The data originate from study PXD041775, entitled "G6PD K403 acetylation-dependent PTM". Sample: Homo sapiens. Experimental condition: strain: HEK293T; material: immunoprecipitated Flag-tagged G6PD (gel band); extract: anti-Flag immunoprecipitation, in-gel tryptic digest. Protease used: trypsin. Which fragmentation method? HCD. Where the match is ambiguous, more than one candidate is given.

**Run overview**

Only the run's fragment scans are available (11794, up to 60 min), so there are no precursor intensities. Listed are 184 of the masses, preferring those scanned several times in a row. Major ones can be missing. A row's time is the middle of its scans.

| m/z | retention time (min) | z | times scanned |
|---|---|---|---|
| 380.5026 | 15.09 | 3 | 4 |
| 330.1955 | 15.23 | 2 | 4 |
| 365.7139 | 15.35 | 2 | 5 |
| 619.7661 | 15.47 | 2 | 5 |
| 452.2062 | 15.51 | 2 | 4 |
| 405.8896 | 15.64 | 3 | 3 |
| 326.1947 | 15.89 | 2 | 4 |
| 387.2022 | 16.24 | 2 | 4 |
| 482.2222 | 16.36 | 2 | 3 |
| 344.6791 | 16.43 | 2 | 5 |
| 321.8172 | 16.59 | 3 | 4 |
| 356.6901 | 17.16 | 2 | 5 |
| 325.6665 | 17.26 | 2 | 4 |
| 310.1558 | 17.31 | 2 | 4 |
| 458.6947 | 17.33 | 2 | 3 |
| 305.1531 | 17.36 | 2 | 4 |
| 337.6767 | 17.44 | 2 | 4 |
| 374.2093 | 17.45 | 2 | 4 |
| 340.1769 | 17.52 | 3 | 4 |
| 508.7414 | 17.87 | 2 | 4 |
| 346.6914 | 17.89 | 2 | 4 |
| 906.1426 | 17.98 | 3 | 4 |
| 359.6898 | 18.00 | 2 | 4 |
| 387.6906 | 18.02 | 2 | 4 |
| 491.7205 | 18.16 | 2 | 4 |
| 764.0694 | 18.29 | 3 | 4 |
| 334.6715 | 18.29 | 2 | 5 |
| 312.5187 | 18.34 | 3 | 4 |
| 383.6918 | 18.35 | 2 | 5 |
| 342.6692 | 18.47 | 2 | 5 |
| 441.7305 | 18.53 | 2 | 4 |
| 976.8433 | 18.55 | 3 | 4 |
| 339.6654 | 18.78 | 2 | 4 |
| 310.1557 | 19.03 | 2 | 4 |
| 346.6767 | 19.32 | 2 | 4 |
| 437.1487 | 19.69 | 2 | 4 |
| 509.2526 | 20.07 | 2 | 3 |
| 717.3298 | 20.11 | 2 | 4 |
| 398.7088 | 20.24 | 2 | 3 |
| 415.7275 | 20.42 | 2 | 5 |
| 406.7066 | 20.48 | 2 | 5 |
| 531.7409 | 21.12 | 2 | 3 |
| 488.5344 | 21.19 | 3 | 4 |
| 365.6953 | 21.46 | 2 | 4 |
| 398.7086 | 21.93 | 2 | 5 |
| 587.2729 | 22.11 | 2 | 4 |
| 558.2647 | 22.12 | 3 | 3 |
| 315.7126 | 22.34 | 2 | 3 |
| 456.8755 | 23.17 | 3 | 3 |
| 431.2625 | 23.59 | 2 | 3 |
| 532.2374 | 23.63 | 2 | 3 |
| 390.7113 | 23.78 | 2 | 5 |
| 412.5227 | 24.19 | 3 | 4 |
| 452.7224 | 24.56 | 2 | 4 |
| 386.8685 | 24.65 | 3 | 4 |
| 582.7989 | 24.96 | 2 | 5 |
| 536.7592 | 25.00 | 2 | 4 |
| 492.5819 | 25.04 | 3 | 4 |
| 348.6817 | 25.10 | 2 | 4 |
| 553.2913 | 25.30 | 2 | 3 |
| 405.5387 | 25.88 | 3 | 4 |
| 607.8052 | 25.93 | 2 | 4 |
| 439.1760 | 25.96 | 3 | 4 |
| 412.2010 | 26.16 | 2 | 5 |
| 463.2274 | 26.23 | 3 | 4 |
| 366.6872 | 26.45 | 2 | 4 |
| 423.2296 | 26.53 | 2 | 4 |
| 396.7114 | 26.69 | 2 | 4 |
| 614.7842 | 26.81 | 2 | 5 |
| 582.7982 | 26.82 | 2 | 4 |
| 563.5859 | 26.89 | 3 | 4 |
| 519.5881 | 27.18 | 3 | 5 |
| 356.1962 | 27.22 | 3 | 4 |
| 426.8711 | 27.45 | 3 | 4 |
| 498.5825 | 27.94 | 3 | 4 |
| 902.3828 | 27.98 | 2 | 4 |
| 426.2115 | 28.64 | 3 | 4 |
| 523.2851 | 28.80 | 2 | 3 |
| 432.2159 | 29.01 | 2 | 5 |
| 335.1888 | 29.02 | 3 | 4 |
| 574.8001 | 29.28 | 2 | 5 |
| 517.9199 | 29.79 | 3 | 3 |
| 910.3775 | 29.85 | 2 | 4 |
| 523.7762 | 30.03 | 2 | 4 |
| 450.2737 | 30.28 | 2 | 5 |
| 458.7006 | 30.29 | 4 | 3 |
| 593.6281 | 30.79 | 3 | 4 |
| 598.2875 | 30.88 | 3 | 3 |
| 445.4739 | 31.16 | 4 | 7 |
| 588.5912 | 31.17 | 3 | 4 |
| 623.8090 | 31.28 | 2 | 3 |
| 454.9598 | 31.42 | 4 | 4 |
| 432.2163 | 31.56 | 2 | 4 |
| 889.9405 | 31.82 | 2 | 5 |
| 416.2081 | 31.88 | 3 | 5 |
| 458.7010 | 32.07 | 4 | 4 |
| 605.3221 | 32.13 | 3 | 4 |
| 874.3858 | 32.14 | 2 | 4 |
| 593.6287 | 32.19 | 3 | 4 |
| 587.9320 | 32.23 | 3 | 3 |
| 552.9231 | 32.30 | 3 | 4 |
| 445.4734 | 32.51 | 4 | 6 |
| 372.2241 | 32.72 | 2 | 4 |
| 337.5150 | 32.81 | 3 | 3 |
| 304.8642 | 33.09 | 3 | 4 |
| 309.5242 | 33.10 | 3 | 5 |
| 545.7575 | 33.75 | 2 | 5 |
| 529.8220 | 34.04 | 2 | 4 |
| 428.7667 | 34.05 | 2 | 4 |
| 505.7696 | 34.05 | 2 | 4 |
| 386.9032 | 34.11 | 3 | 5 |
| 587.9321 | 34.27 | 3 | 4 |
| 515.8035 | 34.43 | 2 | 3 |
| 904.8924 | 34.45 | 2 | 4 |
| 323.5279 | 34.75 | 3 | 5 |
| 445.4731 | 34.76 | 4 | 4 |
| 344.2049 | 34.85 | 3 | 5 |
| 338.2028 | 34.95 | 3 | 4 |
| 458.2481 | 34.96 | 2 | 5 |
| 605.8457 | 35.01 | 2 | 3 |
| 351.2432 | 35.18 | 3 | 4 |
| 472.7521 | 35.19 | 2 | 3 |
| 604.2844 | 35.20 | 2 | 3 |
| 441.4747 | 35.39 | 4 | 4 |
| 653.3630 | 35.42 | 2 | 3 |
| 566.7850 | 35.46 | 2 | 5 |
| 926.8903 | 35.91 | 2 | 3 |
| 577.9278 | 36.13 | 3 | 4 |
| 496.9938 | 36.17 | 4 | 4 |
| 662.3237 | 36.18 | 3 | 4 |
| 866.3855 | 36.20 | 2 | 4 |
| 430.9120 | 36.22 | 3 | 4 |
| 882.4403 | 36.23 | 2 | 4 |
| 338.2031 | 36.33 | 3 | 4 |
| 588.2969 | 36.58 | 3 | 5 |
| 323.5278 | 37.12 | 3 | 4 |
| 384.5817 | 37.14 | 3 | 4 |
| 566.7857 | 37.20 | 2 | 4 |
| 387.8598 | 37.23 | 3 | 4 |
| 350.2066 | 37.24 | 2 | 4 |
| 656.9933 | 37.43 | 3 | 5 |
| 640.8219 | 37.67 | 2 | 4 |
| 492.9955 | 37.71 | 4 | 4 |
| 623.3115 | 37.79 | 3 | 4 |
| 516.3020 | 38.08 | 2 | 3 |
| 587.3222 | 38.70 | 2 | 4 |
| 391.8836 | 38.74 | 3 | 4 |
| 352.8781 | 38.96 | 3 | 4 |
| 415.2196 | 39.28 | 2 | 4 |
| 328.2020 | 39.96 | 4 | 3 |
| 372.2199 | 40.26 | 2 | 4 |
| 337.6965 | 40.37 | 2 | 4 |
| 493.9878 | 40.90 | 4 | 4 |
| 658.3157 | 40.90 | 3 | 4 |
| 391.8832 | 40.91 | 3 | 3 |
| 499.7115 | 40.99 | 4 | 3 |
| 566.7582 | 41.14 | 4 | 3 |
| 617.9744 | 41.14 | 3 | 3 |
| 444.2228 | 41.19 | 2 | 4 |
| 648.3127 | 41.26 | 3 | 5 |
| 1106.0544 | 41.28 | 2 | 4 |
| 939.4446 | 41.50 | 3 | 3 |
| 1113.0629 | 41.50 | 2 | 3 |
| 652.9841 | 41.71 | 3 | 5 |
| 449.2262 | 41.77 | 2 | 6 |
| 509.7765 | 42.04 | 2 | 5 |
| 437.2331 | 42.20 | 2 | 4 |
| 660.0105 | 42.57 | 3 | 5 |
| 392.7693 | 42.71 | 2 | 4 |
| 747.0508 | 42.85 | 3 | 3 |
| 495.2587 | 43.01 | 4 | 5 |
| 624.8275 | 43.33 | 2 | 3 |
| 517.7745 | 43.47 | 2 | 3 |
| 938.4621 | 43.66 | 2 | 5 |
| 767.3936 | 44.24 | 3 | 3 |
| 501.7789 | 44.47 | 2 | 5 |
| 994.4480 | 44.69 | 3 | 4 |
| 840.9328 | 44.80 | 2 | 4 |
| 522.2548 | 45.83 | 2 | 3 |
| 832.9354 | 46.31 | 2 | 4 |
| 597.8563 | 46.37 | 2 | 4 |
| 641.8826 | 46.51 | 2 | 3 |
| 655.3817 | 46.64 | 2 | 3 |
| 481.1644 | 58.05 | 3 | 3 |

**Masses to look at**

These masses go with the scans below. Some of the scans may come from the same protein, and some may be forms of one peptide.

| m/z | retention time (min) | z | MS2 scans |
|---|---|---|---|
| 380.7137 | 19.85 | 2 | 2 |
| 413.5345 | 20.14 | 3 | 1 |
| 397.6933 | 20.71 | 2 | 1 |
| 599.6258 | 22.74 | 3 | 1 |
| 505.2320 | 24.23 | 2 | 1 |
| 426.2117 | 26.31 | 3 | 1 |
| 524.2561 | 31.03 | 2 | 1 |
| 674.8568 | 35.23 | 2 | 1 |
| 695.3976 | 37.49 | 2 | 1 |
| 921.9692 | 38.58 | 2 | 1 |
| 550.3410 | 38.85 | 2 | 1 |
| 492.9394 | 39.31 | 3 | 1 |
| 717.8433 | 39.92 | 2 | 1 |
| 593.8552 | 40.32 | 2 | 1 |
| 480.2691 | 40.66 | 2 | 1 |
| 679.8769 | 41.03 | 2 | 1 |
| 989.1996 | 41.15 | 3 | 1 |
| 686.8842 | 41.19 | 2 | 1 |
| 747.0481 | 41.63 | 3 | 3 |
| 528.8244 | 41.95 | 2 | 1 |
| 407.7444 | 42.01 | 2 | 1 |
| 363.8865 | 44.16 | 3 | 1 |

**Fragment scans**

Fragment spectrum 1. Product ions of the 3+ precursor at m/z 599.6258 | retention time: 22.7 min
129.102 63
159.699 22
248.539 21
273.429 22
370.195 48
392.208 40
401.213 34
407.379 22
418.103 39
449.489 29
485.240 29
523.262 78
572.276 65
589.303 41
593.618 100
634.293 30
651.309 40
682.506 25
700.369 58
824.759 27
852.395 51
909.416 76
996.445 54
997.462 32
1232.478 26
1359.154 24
Matched peaks: [(523.26, "y5+"), (651.31, "y6+"), (852.40, "y9+"), (909.42, "y10+"), (996.45, "y11+"), (485.24, "b4+"), (572.28, "b5+"), (700.37, "b6+"), (401.21, "b7++"), (634.29, "y6-NH3+"), (392.21, "b7-H2O++"), (593.62, "p-H2O+++")]
Assignment: [+42.0106]-SRQASKTSGGGSQGFSGR (high)

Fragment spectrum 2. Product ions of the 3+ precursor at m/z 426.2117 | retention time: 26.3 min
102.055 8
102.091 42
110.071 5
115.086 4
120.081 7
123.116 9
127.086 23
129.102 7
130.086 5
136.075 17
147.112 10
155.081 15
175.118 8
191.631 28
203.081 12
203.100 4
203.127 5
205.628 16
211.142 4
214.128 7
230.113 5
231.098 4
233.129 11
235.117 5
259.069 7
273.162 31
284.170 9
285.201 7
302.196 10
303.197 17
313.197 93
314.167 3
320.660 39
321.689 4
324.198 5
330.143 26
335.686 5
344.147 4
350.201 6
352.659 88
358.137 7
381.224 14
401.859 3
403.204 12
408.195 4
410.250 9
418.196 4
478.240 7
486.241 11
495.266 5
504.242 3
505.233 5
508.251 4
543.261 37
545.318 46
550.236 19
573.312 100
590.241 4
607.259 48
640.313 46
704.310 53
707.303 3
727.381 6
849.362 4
Matched peaks: [(175.12, "y1+"), (403.20, "y3+"), (550.24, "y4+"), (607.26, "y5+"), (704.31, "y6+"), (352.66, "y6++"), (214.13, "b2+"), (313.20, "b3+"), (410.25, "b4+"), (205.63, "b4++"), (573.31, "b5+"), (335.69, "b6++"), (727.38, "b7+"), (486.24, "y4-CH4SO+"), (543.26, "y5-CH4SO+"), (640.31, "y6-CH4SO+"), (320.66, "y6-CH4SO++"), (344.15, "y6-NH3++"), (285.20, "a3+"), (545.32, "a5+"), (127.09, "internal PG-CO"), (155.08, "internal PG"), (136.08, "Y immonium")]
Assignment: GRVPYPGM[+15.9949]NNR (very high)

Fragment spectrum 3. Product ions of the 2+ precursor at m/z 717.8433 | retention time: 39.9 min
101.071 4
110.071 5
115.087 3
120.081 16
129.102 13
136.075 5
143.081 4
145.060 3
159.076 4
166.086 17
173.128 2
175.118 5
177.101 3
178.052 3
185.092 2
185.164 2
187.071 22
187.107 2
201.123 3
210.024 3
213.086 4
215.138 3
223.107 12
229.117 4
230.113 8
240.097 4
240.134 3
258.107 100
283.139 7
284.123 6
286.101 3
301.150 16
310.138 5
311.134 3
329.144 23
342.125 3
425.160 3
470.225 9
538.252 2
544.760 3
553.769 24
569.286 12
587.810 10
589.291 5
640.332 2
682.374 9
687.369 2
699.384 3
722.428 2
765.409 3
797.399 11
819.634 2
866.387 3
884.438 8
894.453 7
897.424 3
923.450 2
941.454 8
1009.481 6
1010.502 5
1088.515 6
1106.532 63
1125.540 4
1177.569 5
Matched peaks: [(166.09, "y1+"), (223.11, "y2+"), (310.14, "y3+"), (425.16, "y4+"), (538.25, "y5+"), (765.41, "y7+"), (894.45, "y8+"), (1009.48, "y9+"), (1106.53, "y10+"), (553.77, "y10++"), (1177.57, "y11+"), (589.29, "y11++"), (187.07, "b2+"), (258.11, "b3+"), (329.14, "b4+"), (897.42, "b9+"), (1010.50, "b10+"), (1125.54, "b11+"), (1088.52, "y10-H2O+"), (544.76, "y10-H2O++"), (240.10, "b3-H2O+"), (311.13, "b4-H2O+"), (159.08, "a2+"), (230.11, "a3+"), (301.15, "a4+"), (115.09, "internal AA-CO"), (143.08, "internal AA"), (145.06, "internal SG"), (185.09, "internal PD-CO"), (201.12, "internal LD-CO"), (213.09, "internal PD"), (229.12, "internal LD"), (240.13, "internal AAP"), (284.12, "internal APD"), (470.23, "internal PDEK"), (682.37, "internal PDEKVL"), (120.08, "F immonium")]
Assignment: ADAAPDEKVLDSGF (very high)

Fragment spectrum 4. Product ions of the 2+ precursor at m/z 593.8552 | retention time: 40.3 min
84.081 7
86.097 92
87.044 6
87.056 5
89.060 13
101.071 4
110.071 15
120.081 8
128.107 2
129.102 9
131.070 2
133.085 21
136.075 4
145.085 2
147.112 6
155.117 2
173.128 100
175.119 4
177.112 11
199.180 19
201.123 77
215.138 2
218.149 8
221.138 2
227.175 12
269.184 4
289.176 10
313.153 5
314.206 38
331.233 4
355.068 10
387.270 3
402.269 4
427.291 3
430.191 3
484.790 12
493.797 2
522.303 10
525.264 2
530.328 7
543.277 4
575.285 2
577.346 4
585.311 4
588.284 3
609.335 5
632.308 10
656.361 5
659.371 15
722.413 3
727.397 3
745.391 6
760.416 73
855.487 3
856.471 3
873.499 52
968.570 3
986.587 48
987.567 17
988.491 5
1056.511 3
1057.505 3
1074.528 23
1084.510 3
Matched peaks: [(147.11, "y1+"), (218.15, "y2+"), (331.23, "y3+"), (402.27, "y4+"), (530.33, "y5+"), (659.37, "y6+"), (760.42, "y7+"), (873.50, "y8+"), (986.59, "y9+"), (493.80, "y9++"), (201.12, "b2+"), (314.21, "b3+"), (427.29, "b4+"), (856.47, "b8+"), (129.10, "y1-H2O+"), (855.49, "y8-H2O+"), (968.57, "y9-H2O+"), (484.79, "y9-H2O++"), (173.13, "a2+"), (199.18, "internal IL-CO"), (215.14, "internal LT"), (227.18, "internal IL"), (430.19, "internal TEQA"), (84.08, "K-NH3 immonium"), (86.10, "L/I immonium"), (101.07, "Q immonium")]
Assignment: SILLTEQALAK (very high)

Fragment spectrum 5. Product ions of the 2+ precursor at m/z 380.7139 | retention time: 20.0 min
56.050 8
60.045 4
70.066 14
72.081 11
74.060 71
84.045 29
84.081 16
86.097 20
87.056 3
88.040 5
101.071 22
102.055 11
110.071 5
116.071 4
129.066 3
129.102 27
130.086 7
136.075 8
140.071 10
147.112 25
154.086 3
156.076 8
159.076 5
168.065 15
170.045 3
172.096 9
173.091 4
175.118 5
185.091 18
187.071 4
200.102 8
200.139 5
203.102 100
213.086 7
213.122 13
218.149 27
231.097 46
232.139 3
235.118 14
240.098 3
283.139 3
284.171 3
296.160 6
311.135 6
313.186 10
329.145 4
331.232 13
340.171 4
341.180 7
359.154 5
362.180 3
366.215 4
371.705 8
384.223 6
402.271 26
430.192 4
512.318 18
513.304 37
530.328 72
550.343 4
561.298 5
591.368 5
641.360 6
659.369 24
Against scan 4, this peptide measures about 426.28 Da lighter. The peaks in common include scan 4's y1+, y2+, y3+, y4+, y5+ and y6+. Moved by the same mass: that scan's b8+ to 430.19 (b4+ here).
Matched peaks: [(147.11, "y1+"), (218.15, "y2+"), (331.23, "y3+"), (402.27, "y4+"), (530.33, "y5+"), (659.37, "y6+"), (231.10, "b2+"), (359.15, "b3+"), (430.19, "b4+"), (129.10, "y1-H2O+"), (130.09, "y1-NH3+"), (200.14, "y2-H2O+"), (513.30, "y5-NH3+"), (641.36, "y6-H2O+"), (213.09, "b2-H2O+"), (74.06, "a1+"), (203.10, "a2+"), (371.71, "p-H2O++"), (200.10, "internal QA"), (311.14, "internal EQA-H2O"), (313.19, "internal QAL"), (329.15, "internal EQA"), (384.22, "internal QALA"), (84.05, "E-H2O immonium"), (84.08, "K-NH3 immonium"), (86.10, "L/I immonium"), (101.07, "Q immonium"), (102.06, "E immonium")]
Assignment: TEQALAK (very high)

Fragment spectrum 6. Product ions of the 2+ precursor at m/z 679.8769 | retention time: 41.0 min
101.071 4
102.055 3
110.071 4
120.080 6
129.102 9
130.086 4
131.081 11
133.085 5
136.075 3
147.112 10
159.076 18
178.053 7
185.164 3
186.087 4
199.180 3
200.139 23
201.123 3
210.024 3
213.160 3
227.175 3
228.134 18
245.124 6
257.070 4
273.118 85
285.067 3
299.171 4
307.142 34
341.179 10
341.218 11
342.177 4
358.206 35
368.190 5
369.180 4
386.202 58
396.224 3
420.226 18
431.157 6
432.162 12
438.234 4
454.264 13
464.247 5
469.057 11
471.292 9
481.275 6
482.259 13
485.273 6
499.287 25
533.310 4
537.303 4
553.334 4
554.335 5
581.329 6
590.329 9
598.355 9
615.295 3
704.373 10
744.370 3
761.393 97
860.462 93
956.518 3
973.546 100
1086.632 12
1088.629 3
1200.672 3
Matched peaks: [(147.11, "y1+"), (307.14, "y2+"), (420.23, "y3+"), (533.31, "y4+"), (590.33, "y5+"), (704.37, "y6+"), (761.39, "y7+"), (860.46, "y8+"), (973.55, "y9+"), (1086.63, "y10+"), (1200.67, "y11+"), (159.08, "b2+"), (273.12, "b3+"), (386.20, "b4+"), (499.29, "b5+"), (598.36, "b6+"), (129.10, "y1-H2O+"), (130.09, "y1-NH3+"), (744.37, "y7-NH3+"), (956.52, "y9-NH3+"), (368.19, "b4-H2O+"), (481.28, "b5-H2O+"), (482.26, "b5-NH3+"), (581.33, "b6-NH3+"), (131.08, "a2+"), (245.12, "a3+"), (358.21, "a4+"), (471.29, "a5+"), (185.16, "internal LV-CO"), (186.09, "internal AN"), (199.18, "internal IL-CO"), (200.14, "internal NI-CO"), (213.16, "internal LV"), (227.18, "internal IL"), (228.13, "internal NI"), (299.17, "internal ANI"), (341.22, "internal NIL"), (342.18, "internal GNGL")]
Assignment: SANILVGNGLIC[+57.0215]K (very high)

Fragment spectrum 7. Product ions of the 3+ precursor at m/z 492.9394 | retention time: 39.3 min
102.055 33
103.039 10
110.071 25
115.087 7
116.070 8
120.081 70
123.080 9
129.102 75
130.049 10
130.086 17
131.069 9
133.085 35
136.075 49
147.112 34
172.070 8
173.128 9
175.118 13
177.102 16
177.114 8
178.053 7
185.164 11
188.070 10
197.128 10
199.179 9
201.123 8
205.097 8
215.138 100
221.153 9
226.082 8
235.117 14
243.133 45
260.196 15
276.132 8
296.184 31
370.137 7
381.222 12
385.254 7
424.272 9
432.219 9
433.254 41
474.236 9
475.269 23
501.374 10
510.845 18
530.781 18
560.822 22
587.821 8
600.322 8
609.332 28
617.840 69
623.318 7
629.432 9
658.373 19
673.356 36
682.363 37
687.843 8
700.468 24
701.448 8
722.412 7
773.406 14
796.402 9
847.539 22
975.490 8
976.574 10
Matched peaks: [(147.11, "y1+"), (260.20, "y2+"), (501.37, "y4+"), (629.43, "y5+"), (700.47, "y6+"), (847.54, "y7+"), (424.27, "y7++"), (976.57, "y8+"), (560.82, "y10++"), (617.84, "y11++"), (682.36, "y12++"), (243.13, "b2+"), (129.10, "y1-H2O+"), (130.09, "y1-NH3+"), (609.33, "y11-NH3++"), (673.36, "y12-H2O++"), (215.14, "a2+"), (172.07, "internal NG"), (102.06, "E immonium"), (120.08, "F immonium")]
Assignment: IENGSEFAQKLLK (very high)

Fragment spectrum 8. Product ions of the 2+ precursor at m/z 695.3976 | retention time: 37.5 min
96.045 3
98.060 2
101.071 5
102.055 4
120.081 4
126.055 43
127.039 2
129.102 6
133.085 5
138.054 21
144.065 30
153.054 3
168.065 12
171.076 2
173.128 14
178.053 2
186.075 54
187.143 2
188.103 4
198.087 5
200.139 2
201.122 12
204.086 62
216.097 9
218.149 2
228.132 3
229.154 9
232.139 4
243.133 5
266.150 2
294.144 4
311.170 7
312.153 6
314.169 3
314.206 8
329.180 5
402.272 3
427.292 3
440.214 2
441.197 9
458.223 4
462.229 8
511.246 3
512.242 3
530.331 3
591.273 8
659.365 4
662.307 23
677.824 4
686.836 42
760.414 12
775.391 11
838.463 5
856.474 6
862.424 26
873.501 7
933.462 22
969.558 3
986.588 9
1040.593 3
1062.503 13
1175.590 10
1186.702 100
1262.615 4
Matched peaks: [(218.15, "y2+"), (402.27, "y4+"), (530.33, "y5+"), (659.37, "y6+"), (760.41, "y7+"), (873.50, "y8+"), (986.59, "y9+"), (201.12, "b2+"), (314.21, "b3+"), (427.29, "b4+"), (856.47, "b8+"), (969.56, "b9+"), (1040.59, "b10+"), (129.10, "y1-H2O+"), (200.14, "y2-H2O+"), (838.46, "b8-H2O+"), (173.13, "a2+"), (138.05, "HexNAc fragment oxonium"), (144.07, "HexNAc fragment oxonium"), (168.07, "HexNAc-2H2O oxonium"), (186.08, "HexNAc-H2O oxonium"), (204.09, "HexNAc oxonium"), (1186.70, "Y0+"), (101.07, "Q immonium"), (102.06, "E immonium")]
Assignment: SILLTEQALAK, carrying O-linked sugar of composition HexNAc1 (+203.079 Da) at an undetermined site (high)

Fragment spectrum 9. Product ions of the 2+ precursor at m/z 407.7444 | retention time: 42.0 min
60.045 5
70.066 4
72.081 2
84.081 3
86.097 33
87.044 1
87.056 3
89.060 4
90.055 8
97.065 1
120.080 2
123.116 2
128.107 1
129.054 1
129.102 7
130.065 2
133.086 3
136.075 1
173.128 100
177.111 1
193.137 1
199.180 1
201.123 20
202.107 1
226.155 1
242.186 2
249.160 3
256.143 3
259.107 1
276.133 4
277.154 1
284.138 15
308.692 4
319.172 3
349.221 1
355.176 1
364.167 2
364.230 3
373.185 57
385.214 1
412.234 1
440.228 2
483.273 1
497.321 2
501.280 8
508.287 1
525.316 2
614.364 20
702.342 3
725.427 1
Matched peaks: [(90.06, "y1+"), (276.13, "y2+"), (373.19, "y3+"), (501.28, "y4+"), (614.36, "y5+"), (364.23, "y6++"), (201.12, "b2+"), (725.43, "b6+"), (355.18, "y3-H2O+"), (483.27, "y4-H2O+"), (60.05, "a1+"), (173.13, "a2+"), (226.16, "internal KP"), (242.19, "internal LK"), (256.14, "internal PW-CO"), (284.14, "internal PW"), (412.23, "internal KPW"), (525.32, "internal LKPW"), (70.07, "P immonium"), (84.08, "K-NH3 immonium"), (86.10, "L/I immonium")]
Assignment: SLLKPWA (very high)

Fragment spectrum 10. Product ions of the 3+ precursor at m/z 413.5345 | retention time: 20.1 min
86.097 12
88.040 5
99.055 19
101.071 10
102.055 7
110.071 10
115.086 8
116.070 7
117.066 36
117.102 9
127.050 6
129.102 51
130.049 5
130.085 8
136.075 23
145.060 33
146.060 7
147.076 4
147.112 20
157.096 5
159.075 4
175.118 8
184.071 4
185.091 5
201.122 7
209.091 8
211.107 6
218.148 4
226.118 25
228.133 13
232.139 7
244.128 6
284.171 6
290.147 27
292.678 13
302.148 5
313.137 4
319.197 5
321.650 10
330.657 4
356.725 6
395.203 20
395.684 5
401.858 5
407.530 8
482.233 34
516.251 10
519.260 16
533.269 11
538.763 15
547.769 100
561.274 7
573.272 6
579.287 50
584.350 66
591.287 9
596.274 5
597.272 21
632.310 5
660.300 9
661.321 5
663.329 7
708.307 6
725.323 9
Matched peaks: [(175.12, "y1+"), (232.14, "y2+"), (395.20, "y3+"), (482.23, "y4+"), (579.29, "y5+"), (290.15, "y5++"), (519.26, "y9++"), (547.77, "y10++"), (591.29, "y11++"), (145.06, "b2+"), (573.27, "b6+"), (660.30, "b7+"), (330.66, "b7++"), (561.27, "y5-H2O+"), (538.76, "y10-H2O++"), (127.05, "b2-H2O+"), (184.07, "b3-H2O+"), (321.65, "b7-H2O++"), (117.07, "a2+"), (632.31, "a7+"), (407.53, "p-H2O+++"), (157.10, "internal SP-CO"), (185.09, "internal SP"), (101.07, "Q immonium"), (136.08, "Y immonium")]
Assignment: GSGSRQSPSYGR (very high)

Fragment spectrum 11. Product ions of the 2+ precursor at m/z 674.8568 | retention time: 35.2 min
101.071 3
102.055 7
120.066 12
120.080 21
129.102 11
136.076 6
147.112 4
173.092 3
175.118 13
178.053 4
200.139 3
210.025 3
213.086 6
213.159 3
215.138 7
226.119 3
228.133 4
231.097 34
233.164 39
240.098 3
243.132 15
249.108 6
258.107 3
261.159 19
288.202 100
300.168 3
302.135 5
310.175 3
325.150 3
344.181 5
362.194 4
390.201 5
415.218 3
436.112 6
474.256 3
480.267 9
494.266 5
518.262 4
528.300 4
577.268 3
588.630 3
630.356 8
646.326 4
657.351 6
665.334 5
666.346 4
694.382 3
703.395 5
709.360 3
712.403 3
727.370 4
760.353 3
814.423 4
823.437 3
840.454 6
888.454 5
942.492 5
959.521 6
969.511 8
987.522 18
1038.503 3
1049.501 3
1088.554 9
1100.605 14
Matched peaks: [(120.07, "y1+"), (249.11, "y2+"), (362.19, "y3+"), (703.40, "y6+"), (959.52, "y8+"), (480.27, "y8++"), (1088.55, "y9+"), (261.16, "b2+"), (390.20, "b3+"), (518.26, "b4+"), (646.33, "b5+"), (760.35, "b6+"), (888.45, "b7+"), (987.52, "b8+"), (494.27, "b8++"), (1100.61, "b9+"), (102.06, "y1-H2O+"), (231.10, "y2-H2O+"), (344.18, "y3-H2O+"), (814.42, "y7-NH3+"), (942.49, "y8-NH3+"), (969.51, "b8-H2O+"), (233.16, "a2+"), (666.35, "p-NH3++"), (213.16, "internal VL"), (215.14, "internal LE-CO"), (240.10, "internal EQ-H2O"), (243.13, "internal LE"), (258.11, "internal EQ"), (101.07, "Q immonium"), (120.08, "F immonium")]
Assignment: FLEQQNKVLET (very high)

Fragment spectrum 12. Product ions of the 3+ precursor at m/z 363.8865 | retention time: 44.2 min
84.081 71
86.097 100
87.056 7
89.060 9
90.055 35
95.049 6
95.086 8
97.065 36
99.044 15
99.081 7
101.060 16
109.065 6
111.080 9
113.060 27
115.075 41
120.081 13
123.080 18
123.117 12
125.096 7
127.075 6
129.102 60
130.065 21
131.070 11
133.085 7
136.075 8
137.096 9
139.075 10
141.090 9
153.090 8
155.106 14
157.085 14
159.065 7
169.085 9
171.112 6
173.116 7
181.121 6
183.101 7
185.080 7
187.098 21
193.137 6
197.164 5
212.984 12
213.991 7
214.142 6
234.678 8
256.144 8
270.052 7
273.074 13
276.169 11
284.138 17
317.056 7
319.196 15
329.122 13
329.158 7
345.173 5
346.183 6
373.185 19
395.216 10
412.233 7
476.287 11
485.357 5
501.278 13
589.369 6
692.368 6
Relative to scan 9, the neutral mass is about 275.16 Da heavier. The peaks in common include scan 9's y1+, y3+ and y4+. Moved by the same mass: scan 9's b2+ to 476.29 (b4+ here).
Matched peaks: [(90.06, "y1+"), (373.19, "y3+"), (501.28, "y4+"), (276.17, "b2+"), (476.29, "b4+"), (589.37, "b5+"), (412.23, "internal KPW"), (84.08, "K-NH3 immonium"), (86.10, "L/I immonium"), (120.08, "F immonium")]
Assignment: KFSLLKPWA (very high)

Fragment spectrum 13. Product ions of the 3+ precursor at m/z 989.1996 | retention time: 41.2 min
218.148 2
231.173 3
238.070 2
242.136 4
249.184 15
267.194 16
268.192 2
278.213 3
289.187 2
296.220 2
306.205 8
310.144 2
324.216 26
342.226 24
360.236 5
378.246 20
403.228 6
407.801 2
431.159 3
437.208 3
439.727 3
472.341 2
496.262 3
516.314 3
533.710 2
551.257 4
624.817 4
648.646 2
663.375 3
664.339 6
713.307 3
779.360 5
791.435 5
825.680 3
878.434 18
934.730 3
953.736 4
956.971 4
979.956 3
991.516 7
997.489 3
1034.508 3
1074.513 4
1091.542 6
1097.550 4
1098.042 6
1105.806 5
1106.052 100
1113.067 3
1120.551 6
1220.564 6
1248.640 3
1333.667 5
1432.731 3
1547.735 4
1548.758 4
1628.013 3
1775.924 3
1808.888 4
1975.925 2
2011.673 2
Matched peaks: [(218.15, "y2+"), (289.19, "y3+"), (403.23, "y4+"), (516.31, "y5+"), (663.38, "y6+"), (791.44, "y7+"), (1034.51, "y9+"), (1091.54, "y10+"), (1220.56, "y11+"), (1333.67, "y12+"), (1432.73, "y13+"), (1113.07, "y20++"), (1074.51, "y10-NH3+")]
Assignment: SRIQVRLGEHNIEVLEGNEQFINAAK at M+1 (high)

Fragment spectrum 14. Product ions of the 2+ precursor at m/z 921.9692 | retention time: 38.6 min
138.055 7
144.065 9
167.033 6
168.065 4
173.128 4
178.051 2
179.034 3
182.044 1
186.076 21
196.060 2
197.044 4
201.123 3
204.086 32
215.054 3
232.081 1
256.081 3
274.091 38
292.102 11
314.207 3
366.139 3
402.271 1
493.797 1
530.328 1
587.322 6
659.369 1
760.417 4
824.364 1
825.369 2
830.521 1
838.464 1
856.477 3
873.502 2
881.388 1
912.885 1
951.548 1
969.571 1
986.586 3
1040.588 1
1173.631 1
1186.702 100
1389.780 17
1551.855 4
Matched peaks: [(402.27, "y4+"), (530.33, "y5+"), (659.37, "y6+"), (760.42, "y7+"), (873.50, "y8+"), (986.59, "y9+"), (493.80, "y9++"), (201.12, "b2+"), (314.21, "b3+"), (856.48, "b8+"), (1040.59, "b10+"), (838.46, "b8-H2O+"), (951.55, "b9-H2O+"), (173.13, "a2+"), (138.06, "HexNAc fragment oxonium"), (144.07, "HexNAc fragment oxonium"), (168.07, "HexNAc-2H2O oxonium"), (186.08, "HexNAc-H2O oxonium"), (204.09, "HexNAc oxonium"), (274.09, "NeuAc-H2O oxonium"), (292.10, "NeuAc oxonium"), (366.14, "HexHexNAc oxonium"), (1186.70, "Y0+"), (1389.78, "Y1+")]
Assignment: SILLTEQALAK + O-linked sugar of composition HexNAc1Hex1NeuAc1 (+656.228 Da) (site open) (high)

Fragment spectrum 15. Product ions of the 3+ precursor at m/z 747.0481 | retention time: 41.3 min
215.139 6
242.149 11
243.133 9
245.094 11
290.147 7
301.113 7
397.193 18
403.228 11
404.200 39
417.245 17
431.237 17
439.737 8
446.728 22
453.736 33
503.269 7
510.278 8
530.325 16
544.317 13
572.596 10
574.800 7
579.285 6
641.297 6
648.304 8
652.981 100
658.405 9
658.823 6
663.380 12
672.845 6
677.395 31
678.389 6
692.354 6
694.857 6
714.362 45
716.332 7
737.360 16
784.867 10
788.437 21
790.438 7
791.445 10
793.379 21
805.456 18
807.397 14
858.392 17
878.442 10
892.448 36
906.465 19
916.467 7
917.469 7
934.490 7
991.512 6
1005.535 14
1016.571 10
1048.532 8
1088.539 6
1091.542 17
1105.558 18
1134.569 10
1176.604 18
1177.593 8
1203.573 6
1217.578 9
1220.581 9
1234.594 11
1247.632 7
Matched peaks: no assignments
Assignment: not identified

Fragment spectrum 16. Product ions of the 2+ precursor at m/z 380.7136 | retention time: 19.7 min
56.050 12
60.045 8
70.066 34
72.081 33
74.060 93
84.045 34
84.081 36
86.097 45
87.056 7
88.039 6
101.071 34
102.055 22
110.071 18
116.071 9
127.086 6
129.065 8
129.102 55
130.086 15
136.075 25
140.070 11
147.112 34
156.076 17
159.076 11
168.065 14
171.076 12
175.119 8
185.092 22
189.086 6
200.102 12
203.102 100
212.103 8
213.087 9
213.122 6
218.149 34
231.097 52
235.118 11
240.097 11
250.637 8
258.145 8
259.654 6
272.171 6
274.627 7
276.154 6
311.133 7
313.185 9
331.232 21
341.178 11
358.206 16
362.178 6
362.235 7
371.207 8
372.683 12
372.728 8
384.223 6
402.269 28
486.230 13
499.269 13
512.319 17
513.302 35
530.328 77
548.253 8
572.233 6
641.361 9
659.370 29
The same precursor as scan 5 and at about the same time. Recurring here: scan 5's b2+, y1+, y2+, y3+, y4+, y5+ and y6+.
Matched peaks: [(147.11, "y1+"), (218.15, "y2+"), (331.23, "y3+"), (402.27, "y4+"), (530.33, "y5+"), (659.37, "y6+"), (231.10, "b2+"), (129.10, "y1-H2O+"), (130.09, "y1-NH3+"), (513.30, "y5-NH3+"), (641.36, "y6-H2O+"), (213.09, "b2-H2O+"), (74.06, "a1+"), (203.10, "a2+"), (200.10, "internal QA"), (313.19, "internal QAL"), (384.22, "internal QALA"), (84.05, "E-H2O immonium"), (84.08, "K-NH3 immonium"), (86.10, "L/I immonium"), (101.07, "Q immonium"), (102.06, "E immonium")]
Assignment: TEQALAK (very high)

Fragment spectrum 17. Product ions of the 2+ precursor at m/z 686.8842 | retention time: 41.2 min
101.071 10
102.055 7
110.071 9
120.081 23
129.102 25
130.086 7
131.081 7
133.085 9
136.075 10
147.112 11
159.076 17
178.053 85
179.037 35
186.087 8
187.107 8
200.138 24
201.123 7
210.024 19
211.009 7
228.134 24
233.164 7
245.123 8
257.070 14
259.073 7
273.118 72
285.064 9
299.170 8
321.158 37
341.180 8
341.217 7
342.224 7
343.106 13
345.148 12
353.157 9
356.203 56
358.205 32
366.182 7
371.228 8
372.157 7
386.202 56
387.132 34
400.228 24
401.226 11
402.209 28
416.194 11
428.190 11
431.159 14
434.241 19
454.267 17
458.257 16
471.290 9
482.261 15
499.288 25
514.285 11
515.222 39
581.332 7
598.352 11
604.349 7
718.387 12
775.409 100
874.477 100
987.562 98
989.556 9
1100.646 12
Relative to scan 6, the neutral mass is about 14.01 Da heavier. Shared peaks include that scan's b2+, b3+, b4+, b5+, b6+ and y1+. Moved by the same mass: scan 6's y2+ to 321.16, y3+ to 434.24, y5+ to 604.35, y6+ to 718.39, y7+ to 775.41.
Matched peaks: [(147.11, "y1+"), (321.16, "y2+"), (434.24, "y3+"), (604.35, "y5+"), (718.39, "y6+"), (775.41, "y7+"), (874.48, "y8+"), (987.56, "y9+"), (1100.65, "y10+"), (159.08, "b2+"), (273.12, "b3+"), (386.20, "b4+"), (499.29, "b5+"), (598.35, "b6+"), (129.10, "y1-H2O+"), (130.09, "y1-NH3+"), (482.26, "b5-NH3+"), (581.33, "b6-NH3+"), (131.08, "a2+"), (245.12, "a3+"), (358.21, "a4+"), (471.29, "a5+"), (186.09, "internal AN"), (200.14, "internal NI-CO"), (228.13, "internal NI"), (299.17, "internal ANI"), (341.22, "internal NIL")]
Assignment: SANILVGNGLIC[+71.0371]K (high)

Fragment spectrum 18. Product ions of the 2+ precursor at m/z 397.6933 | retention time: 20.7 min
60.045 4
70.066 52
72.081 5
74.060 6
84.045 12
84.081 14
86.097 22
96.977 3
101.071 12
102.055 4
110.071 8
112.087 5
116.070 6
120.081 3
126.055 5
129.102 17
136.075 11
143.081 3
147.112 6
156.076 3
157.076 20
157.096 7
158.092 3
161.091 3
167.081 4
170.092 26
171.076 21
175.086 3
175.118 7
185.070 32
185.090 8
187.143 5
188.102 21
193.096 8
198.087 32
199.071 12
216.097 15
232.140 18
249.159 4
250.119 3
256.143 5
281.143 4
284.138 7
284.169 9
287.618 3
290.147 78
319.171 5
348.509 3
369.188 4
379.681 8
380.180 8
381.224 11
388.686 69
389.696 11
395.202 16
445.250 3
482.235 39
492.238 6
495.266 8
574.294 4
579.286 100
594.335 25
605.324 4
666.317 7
Relative to scan 10, this peptide measures about 444.21 Da lighter. Shared peaks include scan 10's y1+, y2+, y3+, y4+, y5+ and y5++. Moved by the same mass: scan 10's b7+ to 216.10 (b2+ here).
Matched peaks: [(175.12, "y1+"), (232.14, "y2+"), (395.20, "y3+"), (482.24, "y4+"), (579.29, "y5+"), (290.15, "y5++"), (666.32, "y6+"), (216.10, "b2+"), (158.09, "y1-NH3+"), (281.14, "y5-H2O++"), (198.09, "b2-H2O+"), (199.07, "b2-NH3+"), (101.07, "a1+"), (188.10, "a2+"), (388.69, "p-H2O++"), (157.10, "internal SP-CO"), (167.08, "internal SP-H2O"), (185.09, "internal SP"), (60.05, "S immonium"), (70.07, "P immonium"), (84.05, "Q-NH3 immonium"), (112.09, "R-NH3 immonium"), (136.08, "Y immonium")]
Assignment: QSPSYGR (very high)

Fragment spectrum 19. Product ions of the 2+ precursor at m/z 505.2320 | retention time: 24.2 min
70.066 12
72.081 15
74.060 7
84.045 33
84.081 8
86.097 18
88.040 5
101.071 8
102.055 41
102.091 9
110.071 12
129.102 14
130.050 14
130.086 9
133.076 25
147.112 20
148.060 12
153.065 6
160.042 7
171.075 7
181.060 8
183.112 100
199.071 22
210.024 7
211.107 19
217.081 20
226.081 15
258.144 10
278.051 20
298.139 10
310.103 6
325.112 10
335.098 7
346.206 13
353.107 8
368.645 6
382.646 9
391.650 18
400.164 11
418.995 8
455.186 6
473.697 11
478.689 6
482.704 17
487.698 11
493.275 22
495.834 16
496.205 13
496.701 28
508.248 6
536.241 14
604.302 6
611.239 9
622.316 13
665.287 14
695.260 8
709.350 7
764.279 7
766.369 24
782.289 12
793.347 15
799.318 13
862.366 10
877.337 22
Matched peaks: [(147.11, "y1+"), (346.21, "y3+"), (493.28, "y4+"), (622.32, "y5+"), (709.35, "y6+"), (766.37, "y7+"), (129.10, "y1-H2O+"), (130.09, "y1-NH3+"), (258.14, "y2-NH3+"), (604.30, "y5-H2O+"), (226.08, "b2-H2O+"), (102.06, "a1+"), (84.05, "E-H2O immonium"), (84.08, "K-NH3 immonium"), (101.07, "Q immonium")]
Assignment: ENGSEFAQK (very high)

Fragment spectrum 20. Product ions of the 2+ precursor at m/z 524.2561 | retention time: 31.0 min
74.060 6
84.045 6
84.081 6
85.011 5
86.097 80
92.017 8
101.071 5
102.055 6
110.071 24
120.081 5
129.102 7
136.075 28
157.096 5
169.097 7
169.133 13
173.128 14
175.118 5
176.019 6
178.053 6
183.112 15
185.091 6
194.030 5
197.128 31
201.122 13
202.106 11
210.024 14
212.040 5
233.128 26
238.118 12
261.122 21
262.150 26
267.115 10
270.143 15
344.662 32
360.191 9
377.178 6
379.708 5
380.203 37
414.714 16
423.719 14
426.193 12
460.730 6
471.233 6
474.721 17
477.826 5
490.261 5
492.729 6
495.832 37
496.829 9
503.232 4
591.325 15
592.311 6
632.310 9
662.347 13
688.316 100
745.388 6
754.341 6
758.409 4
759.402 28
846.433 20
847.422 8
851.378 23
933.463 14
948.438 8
Matched peaks: [(175.12, "y1+"), (688.32, "y6+"), (344.66, "y6++"), (851.38, "y7+"), (426.19, "y7++"), (948.44, "y8+"), (474.72, "y8++"), (197.13, "b2+"), (360.19, "b3+"), (169.13, "a2+"), (136.08, "Y immonium")]
Assignment: VPYPGMNNR (high)

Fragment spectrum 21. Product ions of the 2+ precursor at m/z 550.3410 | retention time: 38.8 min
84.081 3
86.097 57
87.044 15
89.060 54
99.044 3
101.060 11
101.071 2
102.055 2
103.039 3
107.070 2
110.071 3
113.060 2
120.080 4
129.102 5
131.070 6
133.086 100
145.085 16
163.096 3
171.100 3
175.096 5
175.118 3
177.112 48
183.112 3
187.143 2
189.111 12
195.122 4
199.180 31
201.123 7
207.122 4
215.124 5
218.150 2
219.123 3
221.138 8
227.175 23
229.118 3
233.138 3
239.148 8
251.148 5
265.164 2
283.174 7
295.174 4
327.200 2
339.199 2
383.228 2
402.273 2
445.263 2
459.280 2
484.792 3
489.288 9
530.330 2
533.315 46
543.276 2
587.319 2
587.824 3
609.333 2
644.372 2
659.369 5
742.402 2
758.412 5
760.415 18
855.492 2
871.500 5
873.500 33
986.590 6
Relative to scan 4, this peptide measures about 87.03 Da lighter. Recurring here: that scan's y2+, y4+, y5+, y6+, y7+, y8+ and y9+. Moved by the same mass: scan 4's b3+ to 227.18 (b2+ here).
Matched peaks: [(218.15, "y2+"), (402.27, "y4+"), (530.33, "y5+"), (659.37, "y6+"), (760.42, "y7+"), (873.50, "y8+"), (986.59, "y9+"), (227.18, "b2+"), (129.10, "y1-H2O+"), (201.12, "y2-NH3+"), (742.40, "y7-H2O+"), (855.49, "y8-H2O+"), (484.79, "y9-H2O++"), (199.18, "a2+"), (84.08, "K-NH3 immonium"), (86.10, "L/I immonium"), (101.07, "Q immonium"), (102.06, "E immonium")]
Assignment: ILLTEQALAK (very high)

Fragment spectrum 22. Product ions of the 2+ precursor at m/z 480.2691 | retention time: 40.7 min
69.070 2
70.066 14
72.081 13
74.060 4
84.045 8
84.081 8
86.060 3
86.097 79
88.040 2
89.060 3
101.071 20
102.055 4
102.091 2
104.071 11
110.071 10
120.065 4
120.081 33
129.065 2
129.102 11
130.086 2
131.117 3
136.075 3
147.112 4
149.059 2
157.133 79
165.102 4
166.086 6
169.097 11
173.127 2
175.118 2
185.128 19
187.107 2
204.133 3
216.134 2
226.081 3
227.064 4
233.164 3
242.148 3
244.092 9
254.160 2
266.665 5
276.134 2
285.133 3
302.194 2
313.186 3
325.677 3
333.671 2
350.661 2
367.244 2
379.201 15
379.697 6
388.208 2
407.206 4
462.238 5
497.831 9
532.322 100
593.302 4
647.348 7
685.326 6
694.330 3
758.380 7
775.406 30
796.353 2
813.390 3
Matched peaks: [(166.09, "y1+"), (532.32, "y4+"), (266.67, "y4++"), (647.35, "y5+"), (775.41, "y6+"), (388.21, "y6++"), (185.13, "b2+"), (313.19, "b3+"), (758.38, "y6-NH3+"), (379.20, "y6-H2O++"), (379.70, "y6-NH3++"), (157.13, "a2+"), (242.15, "internal IQ"), (244.09, "internal QD"), (254.16, "internal PR"), (367.24, "internal PRL"), (70.07, "P immonium"), (84.05, "Q-NH3 immonium"), (86.10, "L/I immonium"), (88.04, "D immonium"), (101.07, "Q immonium"), (120.08, "F immonium")]
Assignment: AIQDPRLF (high)

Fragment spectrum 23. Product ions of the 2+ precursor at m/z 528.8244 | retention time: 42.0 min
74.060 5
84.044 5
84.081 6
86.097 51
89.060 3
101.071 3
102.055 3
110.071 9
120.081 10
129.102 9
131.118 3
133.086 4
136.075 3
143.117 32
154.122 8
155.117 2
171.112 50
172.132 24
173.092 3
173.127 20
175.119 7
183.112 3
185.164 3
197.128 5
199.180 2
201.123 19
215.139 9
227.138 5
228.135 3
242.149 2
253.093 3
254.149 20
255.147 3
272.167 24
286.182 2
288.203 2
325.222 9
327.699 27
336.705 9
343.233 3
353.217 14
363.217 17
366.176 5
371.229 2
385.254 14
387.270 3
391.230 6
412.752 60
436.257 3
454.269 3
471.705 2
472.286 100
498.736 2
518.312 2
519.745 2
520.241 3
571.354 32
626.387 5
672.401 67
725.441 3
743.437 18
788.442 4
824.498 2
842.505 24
Matched peaks: [(175.12, "y1+"), (272.17, "y2+"), (385.25, "y3+"), (472.29, "y4+"), (571.35, "y5+"), (286.18, "y5++"), (842.51, "y8+"), (215.14, "b2+"), (255.15, "y2-NH3+"), (824.50, "y8-H2O+"), (412.75, "y8-H2O++"), (197.13, "b2-H2O+"), (74.06, "a1+"), (143.12, "internal AV-CO"), (171.11, "internal AV"), (173.13, "internal LS-CO"), (183.11, "internal LS-H2O"), (201.12, "internal LS"), (371.23, "internal LSAV"), (86.10, "L/I immonium")]
Assignment: TLLSAVSLPR (very high)

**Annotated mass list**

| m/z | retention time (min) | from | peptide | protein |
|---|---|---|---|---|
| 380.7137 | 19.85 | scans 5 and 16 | TEQALAK | LACRT |
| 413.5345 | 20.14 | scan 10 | GSGSRQSPSYGR | HRNR, a contaminant |
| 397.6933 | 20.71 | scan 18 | QSPSYGR | HRNR, a contaminant |
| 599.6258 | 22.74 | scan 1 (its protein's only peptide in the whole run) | [+42.0106]-SRQASKTSGGGSQGFSGR | KRT3 (or a close relative), a contaminant (rests on one peptide) |
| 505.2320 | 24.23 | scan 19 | ENGSEFAQK | LACRT |
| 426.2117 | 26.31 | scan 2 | GRVPYPGM[+15.9949]NNR | FYN |
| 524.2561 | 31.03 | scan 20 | VPYPGMNNR | FYN |
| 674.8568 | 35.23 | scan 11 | FLEQQNKVLET | KRT6A (or a close relative), a contaminant |
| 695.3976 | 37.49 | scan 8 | SILLTEQALAK with O-linked sugar of composition HexNAc1 (+203.079 Da); the site is not settled | LACRT |
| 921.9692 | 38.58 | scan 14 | SILLTEQALAK with O-linked sugar of composition HexNAc1Hex1NeuAc1 (+656.228 Da); the site is not settled | LACRT |
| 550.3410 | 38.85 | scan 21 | ILLTEQALAK | LACRT |
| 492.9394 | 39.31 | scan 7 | IENGSEFAQKLLK | LACRT |
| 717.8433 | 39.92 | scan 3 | ADAAPDEKVLDSGF | PIGR |
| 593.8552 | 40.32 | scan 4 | SILLTEQALAK | LACRT |
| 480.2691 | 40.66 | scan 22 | AIQDPRLF | PIGR |
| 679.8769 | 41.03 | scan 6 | SANILVGNGLIC[+57.0215]K | FYN |
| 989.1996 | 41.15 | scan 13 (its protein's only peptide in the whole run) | SRIQVRLGEHNIEVLEGNEQFINAAK at M+1 | PRSS1 (or a close relative) (rests on one peptide) |
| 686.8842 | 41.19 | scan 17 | SANILVGNGLIC[+71.0371]K | FYN |
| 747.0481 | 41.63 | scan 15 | unknown | - |
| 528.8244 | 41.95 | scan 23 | TLLSAVSLPR | NOC4L |
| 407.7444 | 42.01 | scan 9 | SLLKPWA | LACRT |
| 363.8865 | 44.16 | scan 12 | KFSLLKPWA | LACRT |

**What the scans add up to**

- Scans 2, 6, 17 and 20: 3 peptides of Tyrosine-protein kinase Fyn (FYN, P06241). These scans cover residues 393-405 and 463-473 of its 537 residues.
- Scans 3 and 22: 2 peptides of Polymeric immunoglobulin receptor (PIGR, P01833). These scans cover residues 578-591 and 598-605 of its 764 residues.
- Scans 4, 5, 7, 8, 9, 12, 14, 16, 19 and 21: 7 peptides of Extracellular glycoprotein lacritin (LACRT, Q9GZZ8). These scans cover residues 91-101 and 117-138 of its 138 residues.
- Scans 10 and 18: 2 peptides of Hornerin (HRNR, Q86YZ3), a common contaminant. These scans cover residues 902-908 and 1132-1143 of its 2850 residues.